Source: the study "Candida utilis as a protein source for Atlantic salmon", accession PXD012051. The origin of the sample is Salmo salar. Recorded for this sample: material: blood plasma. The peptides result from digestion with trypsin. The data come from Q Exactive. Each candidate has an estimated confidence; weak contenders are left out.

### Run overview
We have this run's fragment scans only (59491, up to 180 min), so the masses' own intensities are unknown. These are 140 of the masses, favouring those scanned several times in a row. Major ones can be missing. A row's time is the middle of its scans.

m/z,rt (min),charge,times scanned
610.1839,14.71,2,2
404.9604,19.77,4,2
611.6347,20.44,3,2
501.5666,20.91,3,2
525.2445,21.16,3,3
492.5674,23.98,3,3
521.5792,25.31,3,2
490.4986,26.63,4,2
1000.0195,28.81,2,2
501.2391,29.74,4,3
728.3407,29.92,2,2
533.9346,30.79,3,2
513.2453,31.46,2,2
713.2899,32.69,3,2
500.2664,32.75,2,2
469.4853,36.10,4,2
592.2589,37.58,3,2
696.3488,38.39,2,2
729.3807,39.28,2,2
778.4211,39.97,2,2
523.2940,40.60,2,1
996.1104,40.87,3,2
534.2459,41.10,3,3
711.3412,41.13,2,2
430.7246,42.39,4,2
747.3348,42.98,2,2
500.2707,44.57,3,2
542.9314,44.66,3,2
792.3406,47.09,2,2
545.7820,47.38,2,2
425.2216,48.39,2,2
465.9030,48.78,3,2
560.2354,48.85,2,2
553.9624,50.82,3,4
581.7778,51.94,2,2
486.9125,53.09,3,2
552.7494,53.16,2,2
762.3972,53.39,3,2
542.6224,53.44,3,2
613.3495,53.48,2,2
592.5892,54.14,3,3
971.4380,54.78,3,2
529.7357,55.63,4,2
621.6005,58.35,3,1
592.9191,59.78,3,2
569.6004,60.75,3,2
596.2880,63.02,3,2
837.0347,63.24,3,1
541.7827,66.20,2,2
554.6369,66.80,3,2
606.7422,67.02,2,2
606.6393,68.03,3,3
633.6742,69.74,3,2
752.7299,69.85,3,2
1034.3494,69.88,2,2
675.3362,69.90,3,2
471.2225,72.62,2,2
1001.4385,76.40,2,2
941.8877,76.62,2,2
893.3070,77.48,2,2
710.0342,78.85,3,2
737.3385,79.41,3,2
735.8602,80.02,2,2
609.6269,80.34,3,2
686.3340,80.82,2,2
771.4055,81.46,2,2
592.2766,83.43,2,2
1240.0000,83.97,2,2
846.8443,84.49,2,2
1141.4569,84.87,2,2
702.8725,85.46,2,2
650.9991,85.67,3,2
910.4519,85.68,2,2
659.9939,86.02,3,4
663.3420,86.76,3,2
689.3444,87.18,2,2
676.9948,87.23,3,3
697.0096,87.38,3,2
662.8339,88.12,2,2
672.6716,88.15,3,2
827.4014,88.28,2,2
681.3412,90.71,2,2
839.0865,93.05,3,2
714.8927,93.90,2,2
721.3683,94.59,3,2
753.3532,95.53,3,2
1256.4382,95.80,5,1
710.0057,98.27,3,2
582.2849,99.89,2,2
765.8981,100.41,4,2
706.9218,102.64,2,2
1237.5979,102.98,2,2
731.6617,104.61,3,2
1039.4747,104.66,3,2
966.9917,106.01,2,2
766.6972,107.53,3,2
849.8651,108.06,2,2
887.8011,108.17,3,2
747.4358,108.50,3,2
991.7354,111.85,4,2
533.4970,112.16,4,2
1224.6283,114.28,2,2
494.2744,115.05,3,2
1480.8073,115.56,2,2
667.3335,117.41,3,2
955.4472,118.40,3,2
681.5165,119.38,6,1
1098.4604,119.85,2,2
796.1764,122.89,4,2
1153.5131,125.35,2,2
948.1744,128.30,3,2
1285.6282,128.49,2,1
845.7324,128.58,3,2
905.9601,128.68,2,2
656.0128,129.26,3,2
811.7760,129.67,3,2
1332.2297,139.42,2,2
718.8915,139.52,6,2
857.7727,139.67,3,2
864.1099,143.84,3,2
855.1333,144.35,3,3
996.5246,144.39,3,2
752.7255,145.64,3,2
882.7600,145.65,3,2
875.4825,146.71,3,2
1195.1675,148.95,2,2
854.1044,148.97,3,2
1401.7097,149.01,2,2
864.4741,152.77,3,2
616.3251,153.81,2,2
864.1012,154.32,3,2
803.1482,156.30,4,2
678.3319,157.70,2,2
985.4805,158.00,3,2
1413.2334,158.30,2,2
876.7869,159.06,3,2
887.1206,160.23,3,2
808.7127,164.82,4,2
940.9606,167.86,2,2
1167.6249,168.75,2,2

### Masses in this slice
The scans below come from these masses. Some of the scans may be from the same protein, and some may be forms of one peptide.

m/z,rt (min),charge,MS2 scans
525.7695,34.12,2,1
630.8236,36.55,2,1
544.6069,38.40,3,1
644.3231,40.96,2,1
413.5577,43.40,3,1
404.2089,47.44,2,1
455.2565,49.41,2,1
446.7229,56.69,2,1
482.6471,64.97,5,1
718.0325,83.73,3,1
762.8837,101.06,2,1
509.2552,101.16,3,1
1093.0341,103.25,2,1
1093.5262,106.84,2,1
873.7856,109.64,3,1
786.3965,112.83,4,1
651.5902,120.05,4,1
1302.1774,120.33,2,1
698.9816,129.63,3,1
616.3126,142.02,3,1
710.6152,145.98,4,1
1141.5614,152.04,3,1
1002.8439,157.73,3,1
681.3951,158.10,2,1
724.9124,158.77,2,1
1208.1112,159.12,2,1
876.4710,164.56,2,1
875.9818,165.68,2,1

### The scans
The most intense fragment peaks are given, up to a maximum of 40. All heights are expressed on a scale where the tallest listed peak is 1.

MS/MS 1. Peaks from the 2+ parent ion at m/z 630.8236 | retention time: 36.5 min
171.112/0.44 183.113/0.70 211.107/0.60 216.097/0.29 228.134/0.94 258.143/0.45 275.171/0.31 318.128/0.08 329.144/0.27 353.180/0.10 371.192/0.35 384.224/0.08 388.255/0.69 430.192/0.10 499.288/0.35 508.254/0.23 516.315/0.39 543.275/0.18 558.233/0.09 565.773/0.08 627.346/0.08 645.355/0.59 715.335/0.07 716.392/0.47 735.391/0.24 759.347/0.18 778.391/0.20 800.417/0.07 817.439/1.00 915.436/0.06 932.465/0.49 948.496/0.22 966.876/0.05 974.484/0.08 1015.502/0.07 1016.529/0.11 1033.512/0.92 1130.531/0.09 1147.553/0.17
Peptide matches:
1. LNTDTAEQLQK: near certain
Interpreted peaks:
817.439 y7
228.134 b2
1033.512 y9
388.255 y3
211.107 b2-NH3
645.355 y5
932.465 y8
716.392 y6
258.143 y2-NH3
516.315 y4
371.192 internal-EQL
499.288 y4-NH3
275.171 y2
216.097 internal-NT
329.144 internal-AEQ
508.254 y9-H2O++
1147.553 y10
353.180 internal-EQL-H2O
430.192 internal-TAEQ
1130.531 y10-NH3
565.773 y10-NH3++
627.346 y5-H2O
318.128 internal-TDT
800.417 y7-NH3
1015.502 y9-H2O
915.436 y8-NH3

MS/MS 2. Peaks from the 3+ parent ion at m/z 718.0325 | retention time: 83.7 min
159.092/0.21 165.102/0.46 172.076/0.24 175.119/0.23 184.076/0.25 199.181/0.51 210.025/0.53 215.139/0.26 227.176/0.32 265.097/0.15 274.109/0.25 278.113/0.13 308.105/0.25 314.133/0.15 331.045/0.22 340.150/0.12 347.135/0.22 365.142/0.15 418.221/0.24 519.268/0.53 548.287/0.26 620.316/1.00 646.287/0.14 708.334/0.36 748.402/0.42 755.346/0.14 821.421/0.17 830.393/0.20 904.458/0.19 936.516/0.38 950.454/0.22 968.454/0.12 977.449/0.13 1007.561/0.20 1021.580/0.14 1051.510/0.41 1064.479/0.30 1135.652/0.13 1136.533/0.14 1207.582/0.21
Peptide matches:
1. DTKTEVEGLKTEISVMESR: very likely
Interpreted peaks:
1051.510 y9
708.334 y6
175.119 y1
950.454 y8
904.458 y16++
821.421 y7

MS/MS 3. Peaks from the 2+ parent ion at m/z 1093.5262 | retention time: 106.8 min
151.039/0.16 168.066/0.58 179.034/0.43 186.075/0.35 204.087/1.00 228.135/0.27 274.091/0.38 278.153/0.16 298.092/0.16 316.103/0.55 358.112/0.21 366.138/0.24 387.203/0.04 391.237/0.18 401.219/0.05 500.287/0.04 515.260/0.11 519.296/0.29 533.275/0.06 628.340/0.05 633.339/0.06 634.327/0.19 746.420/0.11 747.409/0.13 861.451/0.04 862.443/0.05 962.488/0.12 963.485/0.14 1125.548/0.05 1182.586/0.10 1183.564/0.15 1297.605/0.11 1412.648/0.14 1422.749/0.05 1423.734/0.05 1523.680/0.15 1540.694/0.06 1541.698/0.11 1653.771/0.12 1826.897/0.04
Peptide matches:
1. GFVQTIQDNGYTDIN[Deamidated]GALMK: likely
2. GFVQTIQDN[Deamidated]GYTDINGALMK: long shot
Same sequence; the site is what is uncertain.
Interpreted peaks under the best match:
519.296 y5
634.327 y6
391.237 y3
278.153 y2
1523.680 y14-NH3
1183.564 y11
1412.648 y13
963.485 y9
747.409 y7
1653.771 y15
1541.698 y14 13C
515.260 b5-H2O
1297.605 y12
1540.694 y14
533.275 b5
862.443 y8
628.340 b6-H2O

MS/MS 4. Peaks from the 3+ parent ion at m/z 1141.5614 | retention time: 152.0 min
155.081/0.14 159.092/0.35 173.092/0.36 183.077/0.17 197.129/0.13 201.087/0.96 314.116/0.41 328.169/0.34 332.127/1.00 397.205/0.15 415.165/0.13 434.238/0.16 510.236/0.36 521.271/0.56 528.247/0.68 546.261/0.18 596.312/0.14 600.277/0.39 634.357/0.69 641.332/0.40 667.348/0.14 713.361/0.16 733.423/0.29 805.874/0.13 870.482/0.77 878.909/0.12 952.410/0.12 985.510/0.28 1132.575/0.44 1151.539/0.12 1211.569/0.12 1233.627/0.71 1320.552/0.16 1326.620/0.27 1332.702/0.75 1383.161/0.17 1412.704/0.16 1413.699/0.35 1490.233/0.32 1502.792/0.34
Peptide matches:
1. EAMLTILNDLHEDDYFGIVTFDHVISTWK: near certain
Interpreted peaks:
332.127 b3
201.087 b2
870.482 y7
1332.702 y11
1233.627 y10
634.357 y5
528.247 b5-H2O
521.271 y4
1132.575 y9
314.116 b3-H2O
641.332 b6-H2O
173.092 a2
159.092 immonium W
1502.792 y13
733.423 y6
985.510 y8
546.261 b5
183.077 b2-H2O
434.238 y3
805.874 b14++

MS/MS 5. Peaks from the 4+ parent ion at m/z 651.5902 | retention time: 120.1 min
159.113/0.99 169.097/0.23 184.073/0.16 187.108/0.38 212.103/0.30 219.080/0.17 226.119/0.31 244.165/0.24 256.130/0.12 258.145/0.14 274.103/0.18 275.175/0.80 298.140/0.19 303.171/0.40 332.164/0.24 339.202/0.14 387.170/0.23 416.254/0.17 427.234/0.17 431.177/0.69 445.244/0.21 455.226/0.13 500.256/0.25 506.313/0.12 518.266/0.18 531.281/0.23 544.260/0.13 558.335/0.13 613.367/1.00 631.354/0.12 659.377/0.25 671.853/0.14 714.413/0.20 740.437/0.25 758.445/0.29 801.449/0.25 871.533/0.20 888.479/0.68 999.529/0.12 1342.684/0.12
Peptide matches:
1. SVSMIILLTDGMPNSGVSSTPQIQK: very likely
Interpreted peaks:
613.367 y5
159.113 a2
275.175 y2
888.479 y8
187.108 b2
226.119 internal-PQ
212.103 internal-PN
500.256 b5-H2O
801.449 y7
332.164 internal-SMI
169.097 b2-H2O
387.170 b4-H2O
714.413 y6
518.266 b5
274.103 internal-TDG
219.080 internal-SM
339.202 internal-PQI
258.145 y2-NH3
671.853 y13++
455.226 internal-PNSGV
631.354 b6
1342.684 y13
256.130 b3-H2O

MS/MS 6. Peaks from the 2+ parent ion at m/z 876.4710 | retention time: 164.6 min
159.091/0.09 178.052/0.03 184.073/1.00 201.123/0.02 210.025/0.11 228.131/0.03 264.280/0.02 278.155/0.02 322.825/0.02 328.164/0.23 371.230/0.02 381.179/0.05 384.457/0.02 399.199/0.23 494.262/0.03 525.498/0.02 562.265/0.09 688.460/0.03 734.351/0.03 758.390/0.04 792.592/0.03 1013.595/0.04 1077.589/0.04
Peptide matches:
1. [Formyl]-LWAYLTIQQLLSM[Oxidation]K: toss-up
Interpreted peaks:
399.199 b3
328.164 b2
159.091 immonium W
562.265 b4
381.179 y3
1077.589 y9
758.390 b6-H2O
1013.595 y9-CH4SO
494.262 y4

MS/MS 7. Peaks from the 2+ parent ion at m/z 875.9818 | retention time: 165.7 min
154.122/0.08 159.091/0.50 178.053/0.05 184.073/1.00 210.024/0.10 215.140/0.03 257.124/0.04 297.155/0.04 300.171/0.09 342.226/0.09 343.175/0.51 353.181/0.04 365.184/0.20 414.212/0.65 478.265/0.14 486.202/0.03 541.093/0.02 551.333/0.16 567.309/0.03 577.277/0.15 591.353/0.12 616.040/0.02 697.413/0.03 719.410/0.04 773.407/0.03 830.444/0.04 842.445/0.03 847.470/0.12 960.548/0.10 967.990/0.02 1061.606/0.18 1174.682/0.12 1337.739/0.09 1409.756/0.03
Peptide matches:
1. [Carbamyl]-LWAYLTIQQLLSMK: very likely
Interpreted peaks:
414.212 b3
343.175 b2
159.091 immonium W
365.184 y3
1061.606 y9
577.277 b4
478.265 y4
1174.682 y10
847.470 y7
591.353 y5
960.548 y8
1337.739 y11
719.410 y6
257.124 internal-QQ
830.444 y7-NH3
215.140 internal-LT
773.407 b6-H2O

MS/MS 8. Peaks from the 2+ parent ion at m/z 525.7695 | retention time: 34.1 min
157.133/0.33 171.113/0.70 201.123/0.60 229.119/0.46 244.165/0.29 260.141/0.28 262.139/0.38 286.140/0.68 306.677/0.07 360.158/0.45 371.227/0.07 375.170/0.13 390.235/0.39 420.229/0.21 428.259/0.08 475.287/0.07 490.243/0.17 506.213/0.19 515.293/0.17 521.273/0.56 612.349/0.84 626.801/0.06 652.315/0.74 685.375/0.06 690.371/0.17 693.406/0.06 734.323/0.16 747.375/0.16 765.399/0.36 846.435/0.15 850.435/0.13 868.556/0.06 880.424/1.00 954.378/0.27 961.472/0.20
Peptide matches:
1. AVDIMMKDK: near certain
Interpreted peaks:
880.424 y7
652.315 y5
171.113 b2
286.140 b3
201.123 internal-DI-CO
521.273 y4
229.119 internal-DI
360.158 internal-DIM
390.235 y3
262.139 y2
765.399 y6
260.141 internal-MK
506.213 internal-MMKD
375.170 internal-MKD

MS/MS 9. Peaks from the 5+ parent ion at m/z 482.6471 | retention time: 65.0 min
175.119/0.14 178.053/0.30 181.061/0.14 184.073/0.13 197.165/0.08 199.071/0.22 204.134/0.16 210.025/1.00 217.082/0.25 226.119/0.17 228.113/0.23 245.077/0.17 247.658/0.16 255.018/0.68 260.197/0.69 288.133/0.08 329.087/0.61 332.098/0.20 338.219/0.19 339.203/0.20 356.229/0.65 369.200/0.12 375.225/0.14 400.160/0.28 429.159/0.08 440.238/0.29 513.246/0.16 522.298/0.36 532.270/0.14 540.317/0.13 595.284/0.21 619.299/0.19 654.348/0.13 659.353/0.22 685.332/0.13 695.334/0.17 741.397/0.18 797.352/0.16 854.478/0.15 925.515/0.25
Peptide matches:
1. KNIPSEDESSHLQTALHFDIK: very likely
Interpreted peaks:
260.197 y2
356.229 b3
522.298 y4
400.160 internal-HFD
659.353 y5
339.203 b3-NH3
338.219 b3-H2O
226.119 b2-NH3
513.246 internal-LHFD
375.225 y3
685.332 y18+++
540.317 b5
429.159 internal-PSED

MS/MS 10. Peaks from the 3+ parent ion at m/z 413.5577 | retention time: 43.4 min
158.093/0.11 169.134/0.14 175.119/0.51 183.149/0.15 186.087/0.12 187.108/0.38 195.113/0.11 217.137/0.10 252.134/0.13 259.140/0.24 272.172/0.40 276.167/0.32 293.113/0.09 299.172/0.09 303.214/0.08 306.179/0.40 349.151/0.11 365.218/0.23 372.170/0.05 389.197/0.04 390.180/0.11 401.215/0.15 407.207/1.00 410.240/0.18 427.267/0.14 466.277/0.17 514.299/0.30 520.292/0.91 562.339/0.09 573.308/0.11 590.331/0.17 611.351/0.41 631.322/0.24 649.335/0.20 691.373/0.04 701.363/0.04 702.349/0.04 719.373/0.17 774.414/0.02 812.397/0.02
Peptide matches:
1. KLGQYEIMTR: near certain
Interpreted peaks:
407.207 y3
520.292 y4
175.119 y1
276.167 y2
631.322 y5-H2O
259.140 y2-NH3
649.335 y5
410.240 b4-NH3
719.373 b6
590.331 b5
427.267 b4
252.134 y4-NH3++
186.087 internal-GQ
349.151 internal-GQY
390.180 y3-NH3
573.308 b5-NH3
158.093 y1-NH3
293.113 internal-YE
562.339 a5
299.172 internal-LGQ
389.197 y3-H2O
691.373 a6
702.349 b6-NH3
701.363 b6-H2O
812.397 y6

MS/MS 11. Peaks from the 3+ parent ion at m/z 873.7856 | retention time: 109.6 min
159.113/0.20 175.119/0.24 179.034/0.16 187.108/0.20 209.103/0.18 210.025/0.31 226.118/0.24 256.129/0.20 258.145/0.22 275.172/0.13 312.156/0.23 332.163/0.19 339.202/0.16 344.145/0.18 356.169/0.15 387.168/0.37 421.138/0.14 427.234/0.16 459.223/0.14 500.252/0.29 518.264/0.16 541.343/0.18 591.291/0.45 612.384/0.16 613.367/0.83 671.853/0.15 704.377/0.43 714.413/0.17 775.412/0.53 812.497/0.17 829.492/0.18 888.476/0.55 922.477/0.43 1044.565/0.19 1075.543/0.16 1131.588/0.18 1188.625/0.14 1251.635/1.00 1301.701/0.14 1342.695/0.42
Against scan 5, the neutral mass is about 16.00 Da heavier. Shared peaks include scan 5's b2, b5, y2, y5, y6, y8, y13 and y13++.
Peptide matches:
1. SVSMIILLTDGM[Oxidation]PNSGVSSTPQIQK: very likely
Interpreted peaks:
613.367 y5
888.476 y8
1342.695 y13
387.168 b4-H2O
500.252 b5-H2O
258.145 y2-NH3
256.129 b3-H2O
187.108 b2
159.113 a2
332.163 internal-SMI
1044.565 y10
1131.588 y11
714.413 y6
339.202 internal-PQI
518.264 b5
671.853 y13++
421.138 internal-TDGM[Oxidation]
275.172 y2

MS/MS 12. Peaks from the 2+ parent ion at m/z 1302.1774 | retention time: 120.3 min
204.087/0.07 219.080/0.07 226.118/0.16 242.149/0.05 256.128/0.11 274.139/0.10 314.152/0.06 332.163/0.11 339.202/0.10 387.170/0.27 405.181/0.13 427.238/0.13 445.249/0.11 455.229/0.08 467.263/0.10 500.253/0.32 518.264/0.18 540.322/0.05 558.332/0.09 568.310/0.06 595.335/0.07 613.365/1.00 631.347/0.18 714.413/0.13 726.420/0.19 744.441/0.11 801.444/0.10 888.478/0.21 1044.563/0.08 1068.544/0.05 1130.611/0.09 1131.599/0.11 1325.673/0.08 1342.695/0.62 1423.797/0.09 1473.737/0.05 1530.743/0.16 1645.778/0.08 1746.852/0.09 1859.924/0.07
The same neutral mass as scan 5, in a different charge state and at about the same time. Shared peaks include that scan's b5, b6, y5, y6, y7, y8 and y13.
Peptide matches:
1. SVSMIILLTDGMPNSGVSSTPQIQK: near certain
Interpreted peaks:
613.365 y5
1342.695 y13
500.253 b5-H2O
387.170 b4-H2O
888.478 y8
726.420 b7-H2O
631.347 b6
518.264 b5
226.118 internal-PQ
1530.743 y15
714.413 y6
405.181 b4
332.163 internal-SMI
445.249 internal-SMII
744.441 b7
256.128 b3-H2O
1131.599 y11
274.139 b3
467.263 internal-PQIQ
339.202 internal-PQI
801.444 y7
1746.852 y17
1130.611 b11
1645.778 y16
1325.673 y13-NH3
1044.563 y10
219.080 internal-SM
1859.924 y18
314.152 internal-SMI-H2O
1473.737 y14
242.149 internal-QI

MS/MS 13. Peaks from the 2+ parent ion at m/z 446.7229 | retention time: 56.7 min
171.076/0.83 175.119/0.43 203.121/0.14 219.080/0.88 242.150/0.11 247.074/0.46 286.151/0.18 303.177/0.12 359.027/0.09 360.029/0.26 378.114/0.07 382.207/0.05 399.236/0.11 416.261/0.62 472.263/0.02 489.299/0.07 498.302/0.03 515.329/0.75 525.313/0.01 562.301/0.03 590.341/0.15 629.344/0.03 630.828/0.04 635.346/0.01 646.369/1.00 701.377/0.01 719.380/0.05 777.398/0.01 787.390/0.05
Peptide matches:
1. DMMVLQR: near certain
Interpreted peaks:
646.369 y5
219.080 a2
515.329 y4
416.261 y3
247.074 b2
175.119 y1
286.151 y2-NH3
303.177 y2
399.236 y3-NH3
242.150 internal-LQ
378.114 b3
498.302 y4-NH3
629.344 y5-NH3

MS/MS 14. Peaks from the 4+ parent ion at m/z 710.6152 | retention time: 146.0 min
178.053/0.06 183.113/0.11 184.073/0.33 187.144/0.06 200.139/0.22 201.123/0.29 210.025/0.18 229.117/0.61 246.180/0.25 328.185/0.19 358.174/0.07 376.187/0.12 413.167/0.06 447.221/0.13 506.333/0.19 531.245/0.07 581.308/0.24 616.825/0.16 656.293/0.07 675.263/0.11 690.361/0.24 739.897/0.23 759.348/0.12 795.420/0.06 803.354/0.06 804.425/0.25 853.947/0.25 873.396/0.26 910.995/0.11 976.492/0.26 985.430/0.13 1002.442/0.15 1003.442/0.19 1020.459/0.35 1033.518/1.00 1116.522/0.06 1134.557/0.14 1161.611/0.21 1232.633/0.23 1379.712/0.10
Peptide matches:
1. LTDNSLDNFLVEVFAKGPEEDFIVK: near certain
Interpreted peaks:
1033.518 y9
229.117 internal-LD
1020.459 b9
201.123 internal-SL
873.396 b8
976.492 y8
853.947 y15++
804.425 y14++
246.180 y2
690.361 y12++
581.308 y10++
739.897 y13++
200.139 internal-AK
1161.611 y10
328.185 internal-VEV
506.333 y4
1003.442 b9-NH3
616.825 y11++
1002.442 b9-H2O
447.221 internal-EVFA
376.187 internal-EVF
759.348 b7
183.113 internal-SL-H2O
1379.712 y12
531.245 b5
358.174 internal-EVF-H2O
187.144 a2
413.167 internal-GPEE
795.420 y14-H2O++
1116.522 b10-NH3

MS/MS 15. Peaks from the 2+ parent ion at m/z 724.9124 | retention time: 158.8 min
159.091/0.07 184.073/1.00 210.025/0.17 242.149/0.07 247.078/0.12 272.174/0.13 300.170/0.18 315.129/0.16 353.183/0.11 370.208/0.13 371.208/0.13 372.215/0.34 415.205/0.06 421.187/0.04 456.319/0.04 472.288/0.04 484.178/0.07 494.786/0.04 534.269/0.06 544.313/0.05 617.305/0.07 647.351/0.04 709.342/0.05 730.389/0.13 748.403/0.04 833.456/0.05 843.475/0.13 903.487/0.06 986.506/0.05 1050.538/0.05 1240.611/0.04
Peptide matches:
1. LWAYLTIQQLLS: very likely
Interpreted peaks:
300.170 b2
371.208 b3
370.208 internal-IQQ
730.389 b6-H2O
272.174 a2
843.475 b7-H2O
159.091 immonium W
534.269 b4
421.187 internal-WAY
748.403 b6
647.351 b5

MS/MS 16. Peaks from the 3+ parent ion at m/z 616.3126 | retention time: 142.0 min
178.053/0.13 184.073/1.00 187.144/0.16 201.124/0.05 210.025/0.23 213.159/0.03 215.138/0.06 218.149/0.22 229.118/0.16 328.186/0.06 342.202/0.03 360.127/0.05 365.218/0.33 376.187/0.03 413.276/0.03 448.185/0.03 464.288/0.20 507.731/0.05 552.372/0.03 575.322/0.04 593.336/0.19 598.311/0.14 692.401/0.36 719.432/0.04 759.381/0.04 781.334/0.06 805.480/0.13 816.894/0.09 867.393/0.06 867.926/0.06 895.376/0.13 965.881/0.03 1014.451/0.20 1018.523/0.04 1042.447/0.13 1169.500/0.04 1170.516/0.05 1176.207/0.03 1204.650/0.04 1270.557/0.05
Peptide matches:
1. LTDNSLDNFLVEVFAK, carrying a sodium ion in place of a proton (+21.982 Da) at an undetermined site: very likely
Interpreted peaks:
692.401 y6
365.218 y3
218.149 y2
464.288 y4
1014.451 a9
593.336 y5
187.144 a2
229.118 internal-VE
1042.447 b9
895.376 b8
805.480 y7
816.894 y14++
781.334 b7
328.186 internal-VEV
215.138 b2
201.124 y2-NH3
575.322 y5-H2O
759.381 y13++
213.159 internal-LV
376.187 internal-EVF
342.202 internal-LVE

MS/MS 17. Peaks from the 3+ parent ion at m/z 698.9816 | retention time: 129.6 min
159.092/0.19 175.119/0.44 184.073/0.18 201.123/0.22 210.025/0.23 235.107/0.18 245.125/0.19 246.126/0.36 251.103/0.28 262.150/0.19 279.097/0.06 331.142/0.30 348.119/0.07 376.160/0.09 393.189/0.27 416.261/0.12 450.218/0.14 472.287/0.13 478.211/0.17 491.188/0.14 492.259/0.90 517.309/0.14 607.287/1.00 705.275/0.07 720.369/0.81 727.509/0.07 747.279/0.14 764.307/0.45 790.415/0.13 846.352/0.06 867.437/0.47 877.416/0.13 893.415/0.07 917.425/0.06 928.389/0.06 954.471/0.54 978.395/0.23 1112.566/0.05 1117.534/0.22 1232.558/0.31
Peptide matches:
1. C[Carbamidomethyl]LGFGNDVDYSFLDVMSR: near certain
Interpreted peaks:
607.287 y5
492.259 y4
720.369 y6
954.471 y8
867.437 y7
764.307 b7
175.119 y1
246.126 a2
1232.558 y10
331.142 b3
251.103 internal-YS
393.189 y3
978.395 b9
1117.534 y9
245.125 y2-NH3
262.150 y2
235.107 internal-SF
478.211 b4
450.218 a4
747.279 b7-NH3
376.160 internal-GFGN
279.097 internal-DY

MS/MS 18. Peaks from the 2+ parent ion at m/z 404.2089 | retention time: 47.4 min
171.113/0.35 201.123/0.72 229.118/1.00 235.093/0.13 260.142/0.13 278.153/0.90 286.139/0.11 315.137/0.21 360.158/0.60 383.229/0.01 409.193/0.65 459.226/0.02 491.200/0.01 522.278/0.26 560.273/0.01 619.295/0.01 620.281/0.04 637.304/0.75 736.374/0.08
Against scan 8, this peptide measures about 243.12 Da lighter. Recurring here: scan 8's b2 and b3. Shifted by that mass: that scan's y4 to 278.153 (y2 here), y5 to 409.193 (y3 here), y6 to 522.278 (y4 here), y7 to 637.304 (y5 here).
Peptide matches:
1. AVDIMMK: near certain
Interpreted peaks:
229.118 internal-DI
278.153 y2
637.304 y5
201.123 internal-DI-CO
409.193 y3
360.158 internal-DIM
171.113 b2
522.278 y4
260.142 y2-H2O
286.139 b3
736.374 y6
620.281 y5-NH3
459.226 internal-VDIM
491.200 internal-DIMM
619.295 y5-H2O

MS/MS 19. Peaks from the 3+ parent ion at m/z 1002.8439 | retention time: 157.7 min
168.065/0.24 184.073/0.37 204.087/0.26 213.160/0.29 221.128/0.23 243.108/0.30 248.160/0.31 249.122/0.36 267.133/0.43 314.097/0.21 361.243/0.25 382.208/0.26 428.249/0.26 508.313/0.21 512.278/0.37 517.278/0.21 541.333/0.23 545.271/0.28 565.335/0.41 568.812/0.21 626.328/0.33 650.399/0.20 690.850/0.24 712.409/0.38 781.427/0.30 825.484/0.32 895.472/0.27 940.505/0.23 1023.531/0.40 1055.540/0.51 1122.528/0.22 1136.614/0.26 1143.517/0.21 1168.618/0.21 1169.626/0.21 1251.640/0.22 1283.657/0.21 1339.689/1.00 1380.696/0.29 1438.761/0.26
Peptide matches:
1. KHGITIMNQIDDC[Carbamidomethyl]VGH[Oxidation]LDDLFGFLTK selected as M+3: very likely
Interpreted peaks:
1055.540 y9
565.335 y5
1023.531 b9
712.409 y6
512.278 b9++
626.328 b11++
825.484 y7
248.160 y2
781.427 b7
243.108 internal-NQ
895.472 b8
1136.614 b10
361.243 y3
940.505 y8
1251.640 b11
568.812 b10++
1169.626 y10 13C
508.313 y4
1168.618 y10
650.399 b6

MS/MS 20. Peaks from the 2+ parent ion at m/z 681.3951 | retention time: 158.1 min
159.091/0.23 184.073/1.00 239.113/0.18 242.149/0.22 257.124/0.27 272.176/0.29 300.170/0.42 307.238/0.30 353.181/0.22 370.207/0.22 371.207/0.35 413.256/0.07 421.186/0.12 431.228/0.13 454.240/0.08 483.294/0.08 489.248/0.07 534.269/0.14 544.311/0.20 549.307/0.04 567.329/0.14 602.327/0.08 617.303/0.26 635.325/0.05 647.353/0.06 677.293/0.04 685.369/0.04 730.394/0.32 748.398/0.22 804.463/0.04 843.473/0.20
Compared with scan 15, the neutral mass is about 87.03 Da lighter. Recurring here: that scan's b2, b3, b4, b5 and b6.
Peptide matches:
1. LWAYLTIQQLL: near certain
Interpreted peaks:
300.170 b2
371.207 b3
730.394 b6-H2O
272.176 a2
159.091 immonium W
370.207 internal-IQQ
748.398 b6
843.473 b7-H2O
534.269 b4
421.186 internal-WAY
483.294 y4-H2O
647.353 b5

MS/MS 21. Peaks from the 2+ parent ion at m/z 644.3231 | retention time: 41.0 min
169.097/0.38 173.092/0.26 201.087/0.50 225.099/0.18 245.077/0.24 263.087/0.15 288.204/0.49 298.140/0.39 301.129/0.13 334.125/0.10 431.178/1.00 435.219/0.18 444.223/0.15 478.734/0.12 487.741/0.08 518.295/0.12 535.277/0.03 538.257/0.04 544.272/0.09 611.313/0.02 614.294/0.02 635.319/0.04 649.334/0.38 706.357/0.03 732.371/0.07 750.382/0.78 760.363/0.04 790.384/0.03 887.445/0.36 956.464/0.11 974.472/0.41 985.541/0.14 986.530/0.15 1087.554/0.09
Peptide matches:
1. AELSHTMTELR: near certain
Interpreted peaks:
750.382 y6
201.087 b2
288.204 y2
974.472 y8
649.334 y5
887.445 y7
173.092 a2
435.219 y7-H2O++
225.099 internal-SH
444.223 y7++
518.295 y4
478.734 y8-H2O++
956.464 y8-H2O
1087.554 y9
487.741 y8++
732.371 y6-H2O
635.319 p-H2O++
538.257 b5
535.277 y9-H2O++

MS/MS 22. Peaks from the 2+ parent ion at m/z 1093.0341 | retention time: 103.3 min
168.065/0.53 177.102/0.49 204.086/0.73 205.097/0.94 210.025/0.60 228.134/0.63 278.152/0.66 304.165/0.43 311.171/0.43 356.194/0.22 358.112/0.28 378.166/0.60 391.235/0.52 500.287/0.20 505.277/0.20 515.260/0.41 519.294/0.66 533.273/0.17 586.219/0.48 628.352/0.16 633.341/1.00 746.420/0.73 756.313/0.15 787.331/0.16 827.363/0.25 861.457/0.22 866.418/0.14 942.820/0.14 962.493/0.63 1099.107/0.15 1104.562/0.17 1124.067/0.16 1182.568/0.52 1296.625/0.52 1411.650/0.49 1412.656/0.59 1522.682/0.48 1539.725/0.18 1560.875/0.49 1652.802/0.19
Peptide matches:
1. GFVQTIQDNGYTDINGALMK: near certain
Interpreted peaks:
633.341 y6
205.097 b2
746.420 y7
519.294 y5
278.152 y2
962.493 y9
228.134 internal-VQ
1412.656 y13 13C
1296.625 y12
1182.568 y11
391.235 y3
177.102 a2
1411.650 y13
1522.682 y14-NH3
304.165 b3
515.260 b5-H2O
861.457 y8
356.194 internal-INGA
505.277 a5
1652.802 y15
1539.725 y14
533.273 b5
628.352 b6-H2O

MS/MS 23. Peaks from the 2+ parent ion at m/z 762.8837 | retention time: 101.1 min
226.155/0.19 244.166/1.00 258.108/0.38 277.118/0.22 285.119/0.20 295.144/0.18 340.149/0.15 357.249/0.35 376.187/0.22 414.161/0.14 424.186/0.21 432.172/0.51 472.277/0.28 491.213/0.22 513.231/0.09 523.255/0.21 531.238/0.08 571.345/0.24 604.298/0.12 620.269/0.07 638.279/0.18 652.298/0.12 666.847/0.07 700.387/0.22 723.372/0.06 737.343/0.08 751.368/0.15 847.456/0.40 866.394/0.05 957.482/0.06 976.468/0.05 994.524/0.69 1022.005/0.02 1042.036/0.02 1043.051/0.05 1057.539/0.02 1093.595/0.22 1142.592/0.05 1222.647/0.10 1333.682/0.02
Peptide matches:
1. SSQEVFFEVDLPK: near certain
Interpreted peaks:
244.166 y2
994.524 y8
432.172 b4
847.456 y7
258.108 internal-QE
357.249 y3
472.277 y4
571.345 y5
277.118 internal-FE
1093.595 y9
376.187 internal-EVF
700.387 y6
491.213 internal-FEVD
424.186 internal-FFE
523.255 internal-EVFF
285.119 b3-H2O
226.155 y2-H2O
295.144 internal-FF
414.161 b4-H2O
513.231 b5-H2O
531.238 b5
666.847 y11-H2O++

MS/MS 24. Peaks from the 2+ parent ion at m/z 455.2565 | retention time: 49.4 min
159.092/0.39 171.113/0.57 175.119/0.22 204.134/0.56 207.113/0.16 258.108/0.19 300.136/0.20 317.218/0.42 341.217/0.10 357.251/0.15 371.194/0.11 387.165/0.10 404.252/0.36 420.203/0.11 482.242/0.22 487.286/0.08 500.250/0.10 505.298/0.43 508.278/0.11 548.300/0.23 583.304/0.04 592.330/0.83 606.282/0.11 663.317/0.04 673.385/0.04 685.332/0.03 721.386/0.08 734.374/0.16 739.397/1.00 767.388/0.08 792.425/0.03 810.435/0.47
Peptide matches:
1. VAFSTSLGK: near certain
Interpreted peaks:
739.397 y7
592.330 y6
171.113 b2
204.134 y2
810.435 y8
505.298 y5
317.218 y3
404.252 y4
721.386 y7-H2O
487.286 y5-H2O
792.425 y8-H2O

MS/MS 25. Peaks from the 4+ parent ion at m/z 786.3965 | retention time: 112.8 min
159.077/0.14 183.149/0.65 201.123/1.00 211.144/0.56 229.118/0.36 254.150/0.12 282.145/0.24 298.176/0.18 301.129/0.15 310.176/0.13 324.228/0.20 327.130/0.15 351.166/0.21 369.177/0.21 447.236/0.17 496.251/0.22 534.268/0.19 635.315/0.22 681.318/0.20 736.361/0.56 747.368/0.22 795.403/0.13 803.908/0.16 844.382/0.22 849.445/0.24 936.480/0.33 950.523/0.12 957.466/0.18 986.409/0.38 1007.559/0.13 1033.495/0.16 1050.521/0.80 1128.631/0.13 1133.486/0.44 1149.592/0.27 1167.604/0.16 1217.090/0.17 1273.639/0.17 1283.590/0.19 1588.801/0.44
Peptide matches:
1. EVASPLLSEVDLHYPDN[Deamidated]LVNSLTTSHYK: toss-up
2. EVASPLLSEVDLHYPDNLVNSLTTSHYK selected as M+1: long shot
The 1 Da shift has two readings: isotope or deamidation.
Interpreted peaks under the best match:
201.123 a2
1050.521 y9
183.149 internal-PL-CO
736.361 y6
211.144 internal-PL
229.118 b2
936.480 y8
1149.592 y10
282.145 b3-H2O
849.445 y7
635.315 y5
369.177 b4-H2O
324.228 internal-PLL
534.268 y4
298.176 internal-SPL
1273.639 y22++
1217.090 y21++
447.236 y3
1033.495 y9-NH3
301.129 internal-HY
159.077 internal-AS
310.176 y2
795.403 y14++

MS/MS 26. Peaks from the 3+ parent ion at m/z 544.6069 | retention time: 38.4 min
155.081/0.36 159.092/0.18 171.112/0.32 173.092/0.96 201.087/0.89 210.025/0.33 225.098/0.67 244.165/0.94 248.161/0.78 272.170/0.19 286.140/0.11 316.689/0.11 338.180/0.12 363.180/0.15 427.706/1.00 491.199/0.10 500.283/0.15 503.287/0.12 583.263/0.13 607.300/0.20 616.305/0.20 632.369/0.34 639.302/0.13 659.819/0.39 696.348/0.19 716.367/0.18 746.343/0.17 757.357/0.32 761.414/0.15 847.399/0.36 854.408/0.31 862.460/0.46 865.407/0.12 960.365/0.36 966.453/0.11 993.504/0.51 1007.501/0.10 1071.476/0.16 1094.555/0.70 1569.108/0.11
Against scan 21, this peptide measures about 344.17 Da heavier. Recurring here: that scan's b2. Shifted by that mass, divided by the ion's charge: that scan's y2 to 632.369 (y5 here), y4 to 862.460 (y7 here), y5 to 993.504 (y8 here), y6 to 1094.555 (y9 here), y7++ to 616.305 (y10++ here).
Peptide matches:
1. AELSHTMTELRDTK: near certain
Interpreted peaks:
173.092 a2
201.087 b2
248.161 y2
1094.555 y9
225.098 internal-SH
993.504 y8
862.460 y7
659.819 y11++
632.369 y5
616.305 y10++
607.300 y10-H2O++
716.367 y12++
761.414 y6
500.283 internal-TELR
639.302 b6
338.180 internal-LSH
316.689 y5++

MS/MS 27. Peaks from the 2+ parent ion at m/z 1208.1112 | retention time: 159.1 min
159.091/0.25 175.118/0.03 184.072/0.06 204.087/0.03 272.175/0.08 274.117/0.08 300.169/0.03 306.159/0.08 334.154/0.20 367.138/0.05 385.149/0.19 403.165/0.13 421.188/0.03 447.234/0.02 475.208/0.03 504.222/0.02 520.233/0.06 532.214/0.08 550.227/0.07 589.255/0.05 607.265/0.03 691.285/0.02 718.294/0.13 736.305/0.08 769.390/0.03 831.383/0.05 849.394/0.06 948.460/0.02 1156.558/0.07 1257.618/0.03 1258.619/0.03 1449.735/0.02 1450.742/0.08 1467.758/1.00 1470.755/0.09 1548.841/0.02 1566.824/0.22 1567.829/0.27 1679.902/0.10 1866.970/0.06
Peptide matches:
1. ESWFWIVPLTSSNVFSNFVR: very likely
Interpreted peaks:
1467.758 y13
1567.829 y14 13C
159.091 immonium W
1566.824 y14
334.154 internal-WF
385.149 b3-H2O
718.294 b5-H2O
403.165 b3
1679.902 y15
532.214 b4-H2O
1450.742 y13-NH3
274.117 internal-SW
736.305 b5
306.159 internal-WF-CO
272.175 internal-WI-CO
550.227 b4
1156.558 y10
520.233 internal-WFW
849.394 b6
831.383 b6-H2O
175.118 y1
300.169 internal-WI
607.265 internal-SWFW
769.390 y6
1258.619 y11 13C
421.188 internal-SWF
1257.618 y11
948.460 b7
1449.735 y13-H2O

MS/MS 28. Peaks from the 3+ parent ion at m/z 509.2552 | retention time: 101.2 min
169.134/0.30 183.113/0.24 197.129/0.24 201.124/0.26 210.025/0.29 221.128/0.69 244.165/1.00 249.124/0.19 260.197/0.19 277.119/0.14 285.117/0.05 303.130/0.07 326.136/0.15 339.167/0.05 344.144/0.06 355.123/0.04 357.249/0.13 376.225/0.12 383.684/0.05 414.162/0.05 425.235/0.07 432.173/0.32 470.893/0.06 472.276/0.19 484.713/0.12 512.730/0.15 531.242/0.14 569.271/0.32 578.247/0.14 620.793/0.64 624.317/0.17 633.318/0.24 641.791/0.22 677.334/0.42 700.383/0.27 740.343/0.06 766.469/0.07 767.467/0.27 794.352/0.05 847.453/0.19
Peptide matches:
1. SSQEVFFEVDLPK selected as M+1: near certain
Interpreted peaks:
244.165 y2
432.173 b4
700.383 y6
847.453 y7
472.276 y4
326.136 internal-EVD-H2O
531.242 b5
357.249 y3
303.130 b3
344.144 internal-EVD
414.162 b4-H2O
285.117 b3-H2O

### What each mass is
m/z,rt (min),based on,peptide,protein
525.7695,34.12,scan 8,AVDIMMKDK,Inter-alpha-trypsin inhibitor heavy chain H3 (A0A1S3LD30)
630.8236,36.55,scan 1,LNTDTAEQLQK,Olfactomedin-4 (A0A1S3MMF4)
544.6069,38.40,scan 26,AELSHTMTELRDTK,Complement C1q-like protein 2 (A0A1S3LRM2)
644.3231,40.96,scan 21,AELSHTMTELR,Complement C1q-like protein 2 (A0A1S3LRM2)
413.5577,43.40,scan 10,KLGQYEIMTR,Inter-alpha-trypsin inhibitor heavy chain H3 (A0A1S3LD30)
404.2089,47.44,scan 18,AVDIMMK,Inter-alpha-trypsin inhibitor heavy chain H3 (A0A1S3LD30)
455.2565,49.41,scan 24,VAFSTSLGK,Complement C1q-like protein 2 (A0A1S3LRM2)
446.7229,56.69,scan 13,DMMVLQR,Complement C1q-like protein 2 (A0A1S3LRM2)
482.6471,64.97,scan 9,KNIPSEDESSHLQTALHFDIK,Complement C1q-like protein 2 (A0A1S3LRM2)
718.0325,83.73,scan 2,DTKTEVEGLKTEISVMESR,Complement C1q-like protein 2 (A0A1S3LRM2)
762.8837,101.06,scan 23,SSQEVFFEVDLPK,Inter-alpha-trypsin inhibitor heavy chain H3 (A0A1S3LD30)
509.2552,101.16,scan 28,SSQEVFFEVDLPK selected as M+1,Inter-alpha-trypsin inhibitor heavy chain H3 (A0A1S3LD30)
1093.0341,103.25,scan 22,GFVQTIQDNGYTDINGALMK,Inter-alpha-trypsin inhibitor heavy chain H3 (A0A1S3LD30)
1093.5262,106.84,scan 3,GFVQTIQDNGYTDIN[Deamidated]GALMK (site uncertain),Inter-alpha-trypsin inhibitor heavy chain H3 (A0A1S3LD30)
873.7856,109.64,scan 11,SVSMIILLTDGM[Oxidation]PNSGVSSTPQIQK,Inter-alpha-trypsin inhibitor heavy chain H3 (A0A1S3LD30)
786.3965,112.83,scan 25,EVASPLLSEVDLHYPDN[Deamidated]LVNSLTTSHYK (uncertain),"Inter-alpha-trypsin inhibitor heavy chain H3 (A0A1S3LD30), if the peptide is right"
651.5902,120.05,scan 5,SVSMIILLTDGMPNSGVSSTPQIQK,Inter-alpha-trypsin inhibitor heavy chain H3 (A0A1S3LD30)
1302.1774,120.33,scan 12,SVSMIILLTDGMPNSGVSSTPQIQK,Inter-alpha-trypsin inhibitor heavy chain H3 (A0A1S3LD30)
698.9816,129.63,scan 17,C[Carbamidomethyl]LGFGNDVDYSFLDVMSR,Inter-alpha-trypsin inhibitor heavy chain H3 (A0A1S3LD30)
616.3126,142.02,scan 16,LTDNSLDNFLVEVFAK with a sodium ion in place of a proton (+21.982 Da); the site is not settled,Inter-alpha-trypsin inhibitor heavy chain H3 (A0A1S3LD30)
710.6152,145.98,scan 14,LTDNSLDNFLVEVFAKGPEEDFIVK,Inter-alpha-trypsin inhibitor heavy chain H3 (A0A1S3LD30)
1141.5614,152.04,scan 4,EAMLTILNDLHEDDYFGIVTFDHVISTWK,Inter-alpha-trypsin inhibitor heavy chain H3 (A0A1S3LD30)
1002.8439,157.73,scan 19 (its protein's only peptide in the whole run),KHGITIMNQIDDC[Carbamidomethyl]VGH[Oxidation]LDDLFGFLTK selected as M+3,HBA4 (or a close relative) (rests on one peptide)
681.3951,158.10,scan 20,LWAYLTIQQLL,Inter-alpha-trypsin inhibitor heavy chain H3 (A0A1S3LD30)
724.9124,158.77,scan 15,LWAYLTIQQLLS,Inter-alpha-trypsin inhibitor heavy chain H3 (A0A1S3LD30)
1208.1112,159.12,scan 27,ESWFWIVPLTSSNVFSNFVR,Olfactomedin-4 (A0A1S3MMF4)
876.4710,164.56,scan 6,[Formyl]-LWAYLTIQQLLSM[Oxidation]K (only a guess),"Inter-alpha-trypsin inhibitor heavy chain H3 (A0A1S3LD30), if the peptide is right"
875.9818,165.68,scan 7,[Carbamyl]-LWAYLTIQQLLSMK,Inter-alpha-trypsin inhibitor heavy chain H3 (A0A1S3LD30)

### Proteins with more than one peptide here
- Scans 1 and 27: 2 peptides of Olfactomedin-4 (LOC106573648, A0A1S3MMF4). These scans cover residues 126-136 and 226-245 of its 461 residues.
- Scans 2, 9, 13, 21, 24 and 26: 6 peptides of Complement C1q-like protein 2 (LOC106568124, A0A1S3LRM2). These scans cover residues 24-44, 52-88 and 135-143 of its 267 residues.
- Scans 3, 4, 5, 7, 8, 10, 11, 12, 14, 15, 16, 17, 18, 20, 22, 23 and 28: 13 peptides of Inter-alpha-trypsin inhibitor heavy chain H3 (LOC106565822, A0A1S3LD30). These scans cover residues 83-95, 173-182, 315-343, 359-387, 396-420, 434-451, 517-541 and 567-580 of its 909 residues. Scans 6 and 25 may belong here too.